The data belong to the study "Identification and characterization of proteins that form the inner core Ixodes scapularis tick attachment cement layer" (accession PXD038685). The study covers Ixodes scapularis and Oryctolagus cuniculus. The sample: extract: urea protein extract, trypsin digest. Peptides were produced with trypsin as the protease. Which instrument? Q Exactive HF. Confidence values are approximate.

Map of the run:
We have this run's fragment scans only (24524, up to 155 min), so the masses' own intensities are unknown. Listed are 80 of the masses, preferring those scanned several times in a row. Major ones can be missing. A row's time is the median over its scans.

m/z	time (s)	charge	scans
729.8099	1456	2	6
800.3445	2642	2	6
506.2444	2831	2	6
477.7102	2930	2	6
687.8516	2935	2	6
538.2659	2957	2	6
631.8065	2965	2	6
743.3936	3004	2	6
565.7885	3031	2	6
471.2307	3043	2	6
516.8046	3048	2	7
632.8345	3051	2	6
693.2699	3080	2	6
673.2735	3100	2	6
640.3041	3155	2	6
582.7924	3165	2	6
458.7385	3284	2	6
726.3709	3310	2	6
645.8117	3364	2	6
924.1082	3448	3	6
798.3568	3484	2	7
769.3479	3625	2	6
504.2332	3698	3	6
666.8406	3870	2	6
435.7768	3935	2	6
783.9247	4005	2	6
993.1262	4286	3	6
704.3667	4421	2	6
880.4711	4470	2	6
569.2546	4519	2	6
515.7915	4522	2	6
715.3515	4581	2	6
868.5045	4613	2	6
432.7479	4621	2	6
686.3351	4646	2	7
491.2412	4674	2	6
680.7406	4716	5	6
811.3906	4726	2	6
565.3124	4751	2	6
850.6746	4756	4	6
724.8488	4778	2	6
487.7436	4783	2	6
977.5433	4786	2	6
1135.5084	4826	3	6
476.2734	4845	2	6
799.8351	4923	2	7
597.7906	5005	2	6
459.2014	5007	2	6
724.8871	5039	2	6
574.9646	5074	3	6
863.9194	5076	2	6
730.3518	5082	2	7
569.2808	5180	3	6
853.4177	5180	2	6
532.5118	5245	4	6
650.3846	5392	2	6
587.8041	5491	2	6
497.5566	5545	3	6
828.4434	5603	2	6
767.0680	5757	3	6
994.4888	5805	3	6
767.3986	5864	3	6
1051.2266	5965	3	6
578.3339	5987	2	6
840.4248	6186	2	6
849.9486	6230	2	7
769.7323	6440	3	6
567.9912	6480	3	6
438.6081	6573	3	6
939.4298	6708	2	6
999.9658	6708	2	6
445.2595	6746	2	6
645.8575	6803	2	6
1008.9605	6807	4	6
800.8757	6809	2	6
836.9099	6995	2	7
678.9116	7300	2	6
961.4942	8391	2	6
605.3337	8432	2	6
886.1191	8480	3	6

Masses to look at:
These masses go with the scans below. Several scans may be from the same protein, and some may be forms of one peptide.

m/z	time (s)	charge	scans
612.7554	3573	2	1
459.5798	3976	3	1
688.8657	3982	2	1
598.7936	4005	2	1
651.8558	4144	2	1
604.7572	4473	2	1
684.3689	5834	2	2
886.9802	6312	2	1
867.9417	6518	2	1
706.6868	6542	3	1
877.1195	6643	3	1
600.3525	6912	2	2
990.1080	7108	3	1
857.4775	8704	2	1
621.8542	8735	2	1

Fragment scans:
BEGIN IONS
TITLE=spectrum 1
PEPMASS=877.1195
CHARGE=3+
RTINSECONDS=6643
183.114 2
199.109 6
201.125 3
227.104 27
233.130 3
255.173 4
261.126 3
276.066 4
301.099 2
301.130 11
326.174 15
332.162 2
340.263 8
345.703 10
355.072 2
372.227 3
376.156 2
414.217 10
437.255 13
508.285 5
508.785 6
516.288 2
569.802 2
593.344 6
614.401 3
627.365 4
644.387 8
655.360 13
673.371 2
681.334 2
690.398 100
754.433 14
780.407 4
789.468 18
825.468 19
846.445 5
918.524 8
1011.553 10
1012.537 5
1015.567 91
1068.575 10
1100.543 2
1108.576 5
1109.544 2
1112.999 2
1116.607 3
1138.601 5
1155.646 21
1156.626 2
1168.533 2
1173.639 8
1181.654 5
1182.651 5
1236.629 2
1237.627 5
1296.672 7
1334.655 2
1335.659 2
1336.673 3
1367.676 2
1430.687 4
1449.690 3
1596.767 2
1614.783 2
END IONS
Rank 1: YHLAGLVAWGIDC[+57.0215]GTPEVPGVYVR - 99%
Source protein: Putative trypsin (A0A4D5RJV5)
Fragment matches:
internal TP: 199.11
internal PE: 227.10
internal DC[+57.0215]: 276.07
b(2): 301.13
internal PEV: 326.17
y(6)(2+): 345.70
b(3): 414.22
y(3): 437.26
y(9)(2+): 508.29
y(9)(2+)+i: 508.79
internal PGVYV: 516.29
y(5): 593.34
a(6): 627.37
b(6): 655.36
y(6)-NH3: 673.37
y(6): 690.40
b(7): 754.43
y(7): 789.47
b(8): 825.47
b(9): 1011.55
y(9): 1015.57
b(10): 1068.58
y(21)(2+): 1108.58
y(10): 1116.61
y(11): 1173.64
b(11): 1181.65
b(11)+i: 1182.65
b(12): 1296.67
y(13)-H2O: 1430.69
b(15)-H2O: 1596.77
b(15): 1614.78

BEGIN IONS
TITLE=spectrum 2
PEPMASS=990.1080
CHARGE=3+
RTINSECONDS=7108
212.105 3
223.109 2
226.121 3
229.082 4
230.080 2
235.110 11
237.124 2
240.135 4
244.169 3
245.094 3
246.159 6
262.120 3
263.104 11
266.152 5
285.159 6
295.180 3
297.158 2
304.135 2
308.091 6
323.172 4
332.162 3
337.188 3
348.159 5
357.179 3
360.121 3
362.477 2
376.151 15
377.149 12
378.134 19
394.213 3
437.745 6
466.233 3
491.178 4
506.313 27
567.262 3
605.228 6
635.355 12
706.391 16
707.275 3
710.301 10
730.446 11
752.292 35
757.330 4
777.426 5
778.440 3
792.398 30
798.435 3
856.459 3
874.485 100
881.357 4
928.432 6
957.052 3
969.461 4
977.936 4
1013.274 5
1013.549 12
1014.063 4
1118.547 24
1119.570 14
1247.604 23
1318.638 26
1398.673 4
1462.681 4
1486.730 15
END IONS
Rank 1: [+42.0106]-ADFDNFEANFDGPPAAEEDPAAEFLAR - 99%
Source protein: Clathrin light chain (IscW_ISCW019595, B7PV86)
Fragment matches:
b(2): 229.08
internal DN: 230.08
internal DF-CO: 235.11
internal PAA: 240.14
y(2): 246.16
internal NF: 262.12
internal DF: 263.10
internal PPA: 266.15
internal GPPA: 323.17
internal PPAA: 337.19
a(3): 348.16
b(3): 376.15
internal FDN: 377.15
internal DFD: 378.13
y(8)(2+): 437.75
internal PPAAE: 466.23
b(4): 491.18
y(4): 506.31
b(5): 605.23
y(5): 635.36
y(6): 706.39
b(6): 752.29
y(7): 777.43
y(15)(2+): 792.40
y(8)-H2O: 856.46
y(8): 874.49
y(10): 1118.55
y(11): 1247.60
y(12): 1318.64
y(14): 1486.73

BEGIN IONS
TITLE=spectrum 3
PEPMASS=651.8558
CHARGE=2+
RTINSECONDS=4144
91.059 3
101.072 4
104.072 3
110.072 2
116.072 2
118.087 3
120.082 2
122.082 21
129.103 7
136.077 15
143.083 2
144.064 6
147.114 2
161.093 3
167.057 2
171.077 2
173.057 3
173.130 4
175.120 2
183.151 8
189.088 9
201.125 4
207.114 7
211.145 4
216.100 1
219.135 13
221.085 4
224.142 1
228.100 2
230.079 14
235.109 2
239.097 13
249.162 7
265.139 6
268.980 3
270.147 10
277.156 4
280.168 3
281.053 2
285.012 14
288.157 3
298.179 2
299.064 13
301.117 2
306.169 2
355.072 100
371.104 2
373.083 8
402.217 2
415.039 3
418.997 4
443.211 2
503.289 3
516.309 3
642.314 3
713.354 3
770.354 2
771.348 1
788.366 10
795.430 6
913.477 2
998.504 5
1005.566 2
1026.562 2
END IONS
Rank 1: YILTVAHC[+57.0215]VAR - 45%
Source protein: Putative trypsin (A0A4D5RJV5), if the peptide is right
Fragment matches:
imm. H: 110.07
imm. Y: 136.08
y(1): 175.12
a(2): 249.16
b(2): 277.16
y(5): 642.31
y(6): 713.35
y(8): 913.48
y(9): 1026.56

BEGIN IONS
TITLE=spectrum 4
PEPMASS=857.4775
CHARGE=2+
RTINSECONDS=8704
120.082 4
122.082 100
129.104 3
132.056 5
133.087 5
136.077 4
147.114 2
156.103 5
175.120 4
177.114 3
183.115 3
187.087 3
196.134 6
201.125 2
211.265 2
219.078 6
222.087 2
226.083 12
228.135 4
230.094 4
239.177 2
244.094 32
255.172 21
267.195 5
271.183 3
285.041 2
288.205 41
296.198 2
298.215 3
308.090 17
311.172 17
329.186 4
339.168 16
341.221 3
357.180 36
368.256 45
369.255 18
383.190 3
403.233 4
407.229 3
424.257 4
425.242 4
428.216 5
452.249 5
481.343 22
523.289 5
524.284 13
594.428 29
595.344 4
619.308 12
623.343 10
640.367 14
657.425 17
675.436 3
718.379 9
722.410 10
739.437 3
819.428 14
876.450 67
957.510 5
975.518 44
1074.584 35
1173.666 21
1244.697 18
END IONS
Rank 1: ENLIAVVVGTVTDDLR - 99%
Source protein: Large ribosomal subunit protein eL18 (RpL18, Q4PM04)
Fragment matches:
y(1): 175.12
internal TV-H2O: 183.12
internal TV: 201.13
b(2)-H2O: 226.08
internal NL: 228.14
b(2): 244.09
y(2): 288.21
internal LIA: 298.22
a(3): 329.19
b(3)-H2O: 339.17
internal NLI: 341.22
b(3): 357.18
internal AVVV: 369.26
y(3): 403.23
b(4)-H2O: 452.25
b(5)-H2O: 523.29
y(5): 619.31
b(6)-NH3: 623.34
b(6): 640.37
y(6): 718.38
b(7)-NH3: 722.41
b(7): 739.44
y(7): 819.43
y(8): 876.45
y(9)-H2O: 957.51
y(9): 975.52
y(10): 1074.58
y(11): 1173.67
y(12): 1244.70

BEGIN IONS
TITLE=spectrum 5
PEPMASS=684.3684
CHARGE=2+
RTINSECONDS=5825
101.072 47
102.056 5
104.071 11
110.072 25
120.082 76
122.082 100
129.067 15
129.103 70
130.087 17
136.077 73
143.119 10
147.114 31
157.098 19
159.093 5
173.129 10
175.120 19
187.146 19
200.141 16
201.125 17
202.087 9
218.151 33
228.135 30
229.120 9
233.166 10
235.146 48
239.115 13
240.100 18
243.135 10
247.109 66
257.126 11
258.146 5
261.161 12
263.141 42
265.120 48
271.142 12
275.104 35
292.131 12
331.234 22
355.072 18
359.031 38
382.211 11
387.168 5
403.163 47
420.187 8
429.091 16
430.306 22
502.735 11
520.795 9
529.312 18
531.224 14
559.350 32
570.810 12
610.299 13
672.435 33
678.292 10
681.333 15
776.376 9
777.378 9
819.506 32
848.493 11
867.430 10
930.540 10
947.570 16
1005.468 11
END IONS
Rank 1: EYQQFLEVIAK - 99%
Source protein: Putative signal transduction protein p25 (A0A4D5RKL5)
Fragment matches:
imm. Q: 101.07
a(1): 102.06
imm. F: 120.08
y(1)-H2O: 129.10
y(1)-NH3: 130.09
imm. Y: 136.08
y(1): 147.11
y(2)-H2O: 200.14
y(2)-NH3: 201.13
y(2): 218.15
internal EV: 229.12
internal FL-CO: 233.17
internal LE: 243.14
internal QQ: 257.13
internal FL: 261.16
a(2): 265.12
b(2)-H2O: 275.10
internal YQ: 292.13
y(3): 331.23
b(3)-H2O: 403.16
y(4): 430.31
y(9)-H2O(2+): 529.31
b(4)-H2O: 531.22
y(5): 559.35
y(6): 672.44
b(5)-H2O: 678.29
y(7): 819.51
y(8)-NH3: 930.54
y(8): 947.57

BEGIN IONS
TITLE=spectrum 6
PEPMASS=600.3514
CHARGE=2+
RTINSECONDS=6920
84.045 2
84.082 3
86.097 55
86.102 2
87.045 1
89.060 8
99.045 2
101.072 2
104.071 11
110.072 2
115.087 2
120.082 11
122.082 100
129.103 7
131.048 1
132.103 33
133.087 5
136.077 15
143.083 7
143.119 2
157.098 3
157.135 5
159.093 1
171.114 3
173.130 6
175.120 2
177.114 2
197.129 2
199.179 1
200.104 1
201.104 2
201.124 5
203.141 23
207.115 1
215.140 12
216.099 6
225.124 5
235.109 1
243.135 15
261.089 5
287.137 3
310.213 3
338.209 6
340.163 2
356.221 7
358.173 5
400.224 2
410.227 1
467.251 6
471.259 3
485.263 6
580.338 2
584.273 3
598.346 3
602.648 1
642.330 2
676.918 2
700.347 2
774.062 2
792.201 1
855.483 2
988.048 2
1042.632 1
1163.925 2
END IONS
Rank 1: ELIEIISGAAAL - 99%
Source protein: F-ATPase gamma subunit (A0A4D5S7D6)
Fragment matches:
imm. E-H2O: 84.05
imm. L/I: 86.10
internal AA-CO: 115.09
y(1): 132.10
internal AA: 143.08
internal IS-CO: 173.13
internal GAA: 200.10
internal IS: 201.12
y(2): 203.14
a(2): 215.14
internal SGA: 216.10
b(2)-H2O: 225.12
b(2): 243.14
internal SGAA: 287.14
b(3)-H2O: 338.21
b(3): 356.22
b(4)-H2O: 467.25
y(6)-H2O: 471.26
b(4): 485.26
b(5)-H2O: 580.34
b(5): 598.35
b(8): 855.48

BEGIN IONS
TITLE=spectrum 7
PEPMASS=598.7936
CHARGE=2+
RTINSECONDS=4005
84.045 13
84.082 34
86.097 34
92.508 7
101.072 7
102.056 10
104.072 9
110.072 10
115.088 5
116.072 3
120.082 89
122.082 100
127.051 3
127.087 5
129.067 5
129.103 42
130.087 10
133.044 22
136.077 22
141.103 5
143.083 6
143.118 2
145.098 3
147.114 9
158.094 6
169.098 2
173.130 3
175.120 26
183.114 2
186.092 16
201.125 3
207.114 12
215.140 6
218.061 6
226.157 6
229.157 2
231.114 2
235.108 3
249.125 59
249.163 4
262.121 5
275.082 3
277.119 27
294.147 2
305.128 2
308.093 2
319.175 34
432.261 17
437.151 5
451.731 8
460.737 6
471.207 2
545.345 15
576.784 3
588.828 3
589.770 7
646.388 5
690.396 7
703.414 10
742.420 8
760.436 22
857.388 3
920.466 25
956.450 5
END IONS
Rank 1: FEC[+57.0215]GGTLIGSR - 99%
Source protein: Putative trypsin (A0A4D5RJV5)
Fragment matches:
imm. E-H2O: 84.05
imm. L/I: 86.10
imm. E: 102.06
imm. F: 120.08
imm. C(cam): 133.04
y(1)-NH3: 158.09
y(1): 175.12
internal TL: 215.14
internal C[+57.0215]G: 218.06
a(2): 249.13
internal C[+57.0215]GG: 275.08
b(2): 277.12
y(3): 319.18
y(4): 432.26
b(3): 437.15
y(9)-H2O(2+): 451.73
y(9)(2+): 460.74
y(5): 545.35
y(6): 646.39
y(7): 703.41
y(8)-H2O: 742.42
y(8): 760.44
y(9): 920.47

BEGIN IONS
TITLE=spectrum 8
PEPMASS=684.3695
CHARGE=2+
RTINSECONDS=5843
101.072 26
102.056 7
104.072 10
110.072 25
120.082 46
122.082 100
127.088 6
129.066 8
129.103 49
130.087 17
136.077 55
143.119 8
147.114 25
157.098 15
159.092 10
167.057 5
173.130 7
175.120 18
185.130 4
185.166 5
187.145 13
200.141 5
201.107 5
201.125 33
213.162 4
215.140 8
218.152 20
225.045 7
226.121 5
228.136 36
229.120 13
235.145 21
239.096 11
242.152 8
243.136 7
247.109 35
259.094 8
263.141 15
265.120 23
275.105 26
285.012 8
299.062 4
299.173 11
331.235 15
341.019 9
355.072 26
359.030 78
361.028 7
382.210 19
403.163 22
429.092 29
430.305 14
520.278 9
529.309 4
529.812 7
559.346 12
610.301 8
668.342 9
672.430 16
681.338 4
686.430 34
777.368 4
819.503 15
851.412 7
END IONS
The same precursor as scan 5 and at about the same time. The peaks in common include that scan's y(1), y(2), y(3), y(4), y(5), y(6) and y(7).
Rank 1: EYQQFLEVIAK - 99%
Source protein: Putative signal transduction protein p25 (A0A4D5RKL5)
Fragment matches:
imm. Q: 101.07
a(1): 102.06
imm. F: 120.08
y(1)-H2O: 129.10
y(1)-NH3: 130.09
imm. Y: 136.08
y(1): 147.11
y(2)-H2O: 200.14
y(2)-NH3: 201.13
y(2): 218.15
a(2): 265.12
b(2)-H2O: 275.11
y(3): 331.24
b(3)-H2O: 403.16
y(4): 430.31
y(9)-H2O(2+): 529.31
y(5): 559.35
y(6): 672.43
y(7): 819.50

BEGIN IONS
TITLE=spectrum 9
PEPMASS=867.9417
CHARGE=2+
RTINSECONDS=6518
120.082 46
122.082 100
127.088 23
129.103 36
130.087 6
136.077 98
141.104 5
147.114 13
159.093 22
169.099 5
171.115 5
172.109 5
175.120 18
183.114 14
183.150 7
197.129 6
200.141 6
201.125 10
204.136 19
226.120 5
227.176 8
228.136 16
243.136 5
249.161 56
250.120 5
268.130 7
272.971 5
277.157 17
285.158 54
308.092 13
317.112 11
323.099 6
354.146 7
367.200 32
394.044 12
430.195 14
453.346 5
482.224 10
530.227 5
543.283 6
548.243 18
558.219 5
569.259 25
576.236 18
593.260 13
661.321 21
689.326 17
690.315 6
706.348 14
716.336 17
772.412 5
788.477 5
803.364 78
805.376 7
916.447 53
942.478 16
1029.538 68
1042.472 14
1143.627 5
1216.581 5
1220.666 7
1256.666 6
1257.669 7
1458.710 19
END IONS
Rank 1: LYSDNILISFSDYGK - 99%
Source protein: F-ATPase gamma subunit (A0A4D5S7D6)
Fragment matches:
imm. F: 120.08
y(1)-H2O: 129.10
y(1)-NH3: 130.09
imm. Y: 136.08
y(1): 147.11
internal IS-H2O: 183.11
internal NI-CO: 200.14
internal IS: 201.13
y(2): 204.14
internal IL: 227.18
internal NI: 228.14
a(2): 249.16
b(2): 277.16
internal SDN: 317.11
y(3): 367.20
internal SDNI: 430.20
y(4): 482.22
y(5): 569.26
b(5)-NH3: 576.24
b(5): 593.26
b(6)-NH3: 689.33
b(6): 706.35
y(6): 716.34
y(7): 803.36
y(8): 916.45
y(9): 1029.54
y(11): 1256.67
y(11)+i: 1257.67
y(13): 1458.71

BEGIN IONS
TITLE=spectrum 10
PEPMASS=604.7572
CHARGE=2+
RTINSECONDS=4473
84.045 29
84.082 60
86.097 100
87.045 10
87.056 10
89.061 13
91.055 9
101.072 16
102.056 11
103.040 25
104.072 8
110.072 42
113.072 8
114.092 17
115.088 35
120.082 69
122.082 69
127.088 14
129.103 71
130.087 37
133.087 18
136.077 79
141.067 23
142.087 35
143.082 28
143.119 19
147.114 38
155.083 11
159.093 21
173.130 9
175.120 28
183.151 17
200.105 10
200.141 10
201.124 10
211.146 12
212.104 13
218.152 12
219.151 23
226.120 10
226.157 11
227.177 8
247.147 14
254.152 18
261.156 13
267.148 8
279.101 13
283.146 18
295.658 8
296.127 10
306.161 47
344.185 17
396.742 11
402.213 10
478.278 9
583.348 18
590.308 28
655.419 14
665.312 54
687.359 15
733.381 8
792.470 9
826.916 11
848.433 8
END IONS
Rank 1: AAGNDDPFDMR - 99%
Source protein: Cytochrome C oxidase polypeptide Vb (8032083, B7PVS1)
Fragment matches:
imm. N: 87.06
a(2): 115.09
imm. F: 120.08
b(2): 143.08
y(1): 175.12
b(3): 200.11
y(2): 306.16
y(5): 665.31

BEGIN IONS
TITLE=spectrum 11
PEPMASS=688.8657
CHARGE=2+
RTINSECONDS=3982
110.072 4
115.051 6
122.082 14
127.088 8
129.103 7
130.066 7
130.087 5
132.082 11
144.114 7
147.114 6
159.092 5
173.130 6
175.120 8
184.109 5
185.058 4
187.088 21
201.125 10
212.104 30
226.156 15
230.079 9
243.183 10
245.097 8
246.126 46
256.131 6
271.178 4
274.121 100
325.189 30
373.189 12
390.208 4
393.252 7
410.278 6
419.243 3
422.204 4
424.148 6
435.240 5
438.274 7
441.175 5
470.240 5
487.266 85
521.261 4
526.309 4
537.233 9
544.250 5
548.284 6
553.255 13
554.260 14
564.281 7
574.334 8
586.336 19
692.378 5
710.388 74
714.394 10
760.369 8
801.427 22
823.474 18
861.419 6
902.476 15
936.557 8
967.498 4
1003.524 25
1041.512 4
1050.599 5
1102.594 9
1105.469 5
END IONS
Rank 1: DNPNLIPSHLEK - 99%
Source protein: Cytochrome C oxidase polypeptide Vb (8032083, B7PVS1)
Fragment matches:
imm. H: 110.07
y(1)-H2O: 129.10
y(1)-NH3: 130.09
y(1): 147.11
b(2): 230.08
internal PNL: 325.19
b(4)-NH3: 424.15
internal IPSH: 435.24
internal PNLI: 438.27
b(4): 441.18
b(5)-NH3: 537.23
b(5): 554.26
internal PSHLE: 564.28
y(10)(2+): 574.33
y(6)-H2O: 692.38
y(6): 710.39
y(7): 823.47
y(8): 936.56
y(9): 1050.60
Probable second peptide in the scan: SWVTTSQVPGGTR, charge 2, m/z 688.36; its peaks: y(1) 175.12, b(2) 274.12, b(3) 373.19, y(5) 487.27, y(6) 586.34, y(7) 714.39, y(8) 801.43, y(9) 902.48, y(10) 1003.52, y(11) 1102.59

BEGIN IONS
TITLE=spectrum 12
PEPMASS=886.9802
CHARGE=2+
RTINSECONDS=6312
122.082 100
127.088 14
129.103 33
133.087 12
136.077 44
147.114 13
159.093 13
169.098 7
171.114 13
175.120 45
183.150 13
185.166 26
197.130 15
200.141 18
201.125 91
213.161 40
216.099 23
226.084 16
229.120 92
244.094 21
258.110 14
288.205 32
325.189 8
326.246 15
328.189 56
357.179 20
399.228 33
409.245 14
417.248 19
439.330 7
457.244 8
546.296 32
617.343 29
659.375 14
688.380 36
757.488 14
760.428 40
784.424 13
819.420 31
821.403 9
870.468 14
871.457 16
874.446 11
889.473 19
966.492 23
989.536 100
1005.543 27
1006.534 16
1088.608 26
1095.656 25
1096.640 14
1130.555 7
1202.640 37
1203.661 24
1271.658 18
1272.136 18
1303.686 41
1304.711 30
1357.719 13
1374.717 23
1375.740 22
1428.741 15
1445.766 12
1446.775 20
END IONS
Rank 1: DLVAATNVTQTLEELR - 99%
Source protein: Putative tropomodulin and leiomodulin (A0A4D5RZR5)
Fragment matches:
internal VA: 171.11
y(1): 175.12
internal LV-CO: 185.17
a(2): 201.13
internal LV: 213.16
internal TN: 216.10
b(2): 229.12
y(2): 288.21
b(3): 328.19
b(4): 399.23
y(3): 417.25
y(4): 546.30
y(5): 659.38
y(6): 760.43
b(8): 784.42
y(7)-H2O: 870.47
y(7)-NH3: 871.46
y(8): 989.54
y(9): 1088.61
y(10): 1202.64
y(11): 1303.69
y(12)-NH3: 1357.72
y(12): 1374.72
y(13)-NH3: 1428.74
y(13): 1445.77
y(13)+i: 1446.78

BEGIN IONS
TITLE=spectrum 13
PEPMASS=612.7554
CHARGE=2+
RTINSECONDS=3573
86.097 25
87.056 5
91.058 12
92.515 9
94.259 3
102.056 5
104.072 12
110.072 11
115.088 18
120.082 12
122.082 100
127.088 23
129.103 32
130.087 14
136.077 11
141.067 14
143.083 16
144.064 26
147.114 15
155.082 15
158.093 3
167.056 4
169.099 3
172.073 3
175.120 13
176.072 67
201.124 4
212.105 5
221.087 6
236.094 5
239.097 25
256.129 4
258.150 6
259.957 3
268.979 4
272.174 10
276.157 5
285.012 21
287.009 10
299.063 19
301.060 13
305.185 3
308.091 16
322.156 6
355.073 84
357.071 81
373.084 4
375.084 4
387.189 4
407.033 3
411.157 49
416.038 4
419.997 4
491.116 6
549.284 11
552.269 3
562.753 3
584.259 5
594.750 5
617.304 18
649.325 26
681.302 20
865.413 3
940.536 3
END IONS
Compared with scan 10, the neutral mass is about 16.00 Da heavier. Recurring here: that scan's b(2) and y(1). Moved by the same mass: that scan's y(2) to 322.16, y(5) to 681.30.
Rank 1: AAGNDDPFDM[+15.9949]R - 90%
Source protein: Cytochrome C oxidase polypeptide Vb (8032083, B7PVS1)
Fragment matches:
imm. N: 87.06
a(2): 115.09
imm. F: 120.08
b(2): 143.08
y(1)-NH3: 158.09
y(1): 175.12
y(2): 322.16
y(4): 584.26
y(5)-CH4SO: 617.30
y(5): 681.30

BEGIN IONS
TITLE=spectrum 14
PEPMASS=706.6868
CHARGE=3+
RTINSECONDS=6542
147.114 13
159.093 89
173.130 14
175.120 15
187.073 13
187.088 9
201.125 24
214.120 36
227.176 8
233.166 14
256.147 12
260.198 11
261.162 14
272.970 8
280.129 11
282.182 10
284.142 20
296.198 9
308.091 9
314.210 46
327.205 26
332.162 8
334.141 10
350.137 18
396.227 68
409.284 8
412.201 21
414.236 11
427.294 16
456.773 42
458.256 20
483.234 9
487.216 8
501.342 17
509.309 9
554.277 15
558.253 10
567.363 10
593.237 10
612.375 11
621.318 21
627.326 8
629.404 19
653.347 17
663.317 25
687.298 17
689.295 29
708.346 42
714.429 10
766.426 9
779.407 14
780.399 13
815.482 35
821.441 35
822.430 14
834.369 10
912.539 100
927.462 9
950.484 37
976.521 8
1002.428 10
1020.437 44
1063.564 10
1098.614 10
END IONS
Rank 1: DGKGEAEFGEWPWQAAVLK - 99%
Source protein: Putative trypsin (A0A4D5RJV5)
Fragment matches:
y(1): 147.11
imm. W: 159.09
y(2): 260.20
internal EFG: 334.14
internal PWQ: 412.20
y(8)(2+): 456.77
b(5): 487.22
y(5): 501.34
internal PWQAA: 554.28
b(6): 558.25
y(6)-NH3: 612.38
y(6): 629.40
internal PWQAAV: 653.35
b(7): 687.30
y(7): 815.48
b(8): 834.37
y(8): 912.54
b(10)-H2O: 1002.43
b(10): 1020.44
y(9): 1098.61
Probable second peptide in the scan: SDFLEISYPWR, charge 2, m/z 706.85; its peaks: y(1) 175.12, b(3) 350.14, y(3) 458.26, y(4) 621.32, y(5) 708.35, y(6) 821.44, y(7) 950.48, y(8) 1063.56

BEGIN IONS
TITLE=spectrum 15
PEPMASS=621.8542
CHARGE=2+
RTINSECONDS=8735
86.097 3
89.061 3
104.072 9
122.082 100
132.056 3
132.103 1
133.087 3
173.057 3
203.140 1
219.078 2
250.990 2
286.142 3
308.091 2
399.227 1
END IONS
Rank 1: [+43.0058]-ELIEIISGAAAL - 40%
Source protein: F-ATPase gamma subunit (A0A4D5S7D6), if the peptide is right
Fragment matches:
imm. L/I: 86.10
y(1): 132.10
b(1): 173.06
y(2): 203.14
b(2): 286.14
b(3): 399.23

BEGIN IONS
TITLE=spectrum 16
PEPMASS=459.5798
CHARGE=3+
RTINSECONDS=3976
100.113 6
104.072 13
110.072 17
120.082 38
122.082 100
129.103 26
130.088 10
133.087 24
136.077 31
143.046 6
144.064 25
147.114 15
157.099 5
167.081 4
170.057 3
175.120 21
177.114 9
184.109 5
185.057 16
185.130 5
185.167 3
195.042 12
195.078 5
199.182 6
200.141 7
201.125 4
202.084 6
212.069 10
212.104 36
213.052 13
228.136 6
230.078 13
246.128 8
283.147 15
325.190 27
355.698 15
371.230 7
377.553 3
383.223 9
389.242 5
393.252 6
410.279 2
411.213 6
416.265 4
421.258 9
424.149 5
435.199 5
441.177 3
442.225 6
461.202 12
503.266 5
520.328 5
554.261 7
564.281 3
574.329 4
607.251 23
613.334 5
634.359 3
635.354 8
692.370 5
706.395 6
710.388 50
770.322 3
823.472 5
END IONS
The same neutral mass as scan 11, in a different charge state and at about the same time. Recurring here: scan 11's b(2), b(4), b(5), y(1), y(6), y(7) and y(10)(2+).
Rank 1: DNPNLIPSHLEK - 99%
Source protein: Cytochrome C oxidase polypeptide Vb (8032083, B7PVS1)
Fragment matches:
imm. H: 110.07
y(1)-H2O: 129.10
y(1)-NH3: 130.09
y(1): 147.11
a(2): 202.08
b(2)-H2O: 212.07
b(2)-NH3: 213.05
b(2): 230.08
internal PNL: 325.19
y(6)(2+): 355.70
y(3)-H2O: 371.23
y(10)(3+): 383.22
y(3): 389.24
b(4)-NH3: 424.15
b(4): 441.18
b(5): 554.26
internal PSHLE: 564.28
y(10)(2+): 574.33
y(5): 613.33
y(6): 710.39
y(7): 823.47

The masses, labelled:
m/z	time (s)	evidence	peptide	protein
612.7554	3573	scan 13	AAGNDDPFDM[+15.9949]R	Cytochrome C oxidase polypeptide Vb (B7PVS1)
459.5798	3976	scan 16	DNPNLIPSHLEK	Cytochrome C oxidase polypeptide Vb (B7PVS1)
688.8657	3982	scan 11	DNPNLIPSHLEK	Cytochrome C oxidase polypeptide Vb (B7PVS1)
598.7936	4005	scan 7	FEC[+57.0215]GGTLIGSR	Putative trypsin (A0A4D5RJV5)
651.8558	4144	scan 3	YILTVAHC[+57.0215]VAR (only a guess)	Putative trypsin (A0A4D5RJV5), if the peptide is right
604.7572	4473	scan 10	AAGNDDPFDMR	Cytochrome C oxidase polypeptide Vb (B7PVS1)
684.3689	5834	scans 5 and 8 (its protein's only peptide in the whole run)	EYQQFLEVIAK	Putative signal transduction protein p25 (A0A4D5RKL5) (rests on one peptide)
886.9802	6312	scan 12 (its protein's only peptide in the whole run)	DLVAATNVTQTLEELR	Putative tropomodulin and leiomodulin (A0A4D5RZR5) (rests on one peptide)
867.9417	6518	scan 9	LYSDNILISFSDYGK	F-ATPase gamma subunit (A0A4D5S7D6)
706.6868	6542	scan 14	DGKGEAEFGEWPWQAAVLK	Putative trypsin (A0A4D5RJV5)
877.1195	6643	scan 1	YHLAGLVAWGIDC[+57.0215]GTPEVPGVYVR	Putative trypsin (A0A4D5RJV5)
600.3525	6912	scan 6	ELIEIISGAAAL	F-ATPase gamma subunit (A0A4D5S7D6)
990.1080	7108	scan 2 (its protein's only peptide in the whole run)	[+42.0106]-ADFDNFEANFDGPPAAEEDPAAEFLAR	Clathrin light chain (B7PV86) (rests on one peptide)
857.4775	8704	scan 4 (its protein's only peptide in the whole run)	ENLIAVVVGTVTDDLR	RpL18 (rests on one peptide)
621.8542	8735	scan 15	[+43.0058]-ELIEIISGAAAL (only a guess)	F-ATPase gamma subunit (A0A4D5S7D6), if the peptide is right

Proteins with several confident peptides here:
- Scans 1, 7 and 14: 3 peptides of Putative trypsin (A0A4D5RJV5). These scans cover residues 200-218, 226-236 and 409-432 of its 455 residues. Scan 3 may belong here too.
- Scans 6 and 9: 2 peptides of F-ATPase gamma subunit (A0A4D5S7D6). These scans cover residues 178-192 and 320-331 of its 331 residues. Scan 15 may belong here too.
- Scans 10, 11, 13 and 16: 2 peptides of Cytochrome C oxidase polypeptide Vb (8032083, B7PVS1). These scans cover residues 52-62 and 72-83 of its 124 residues.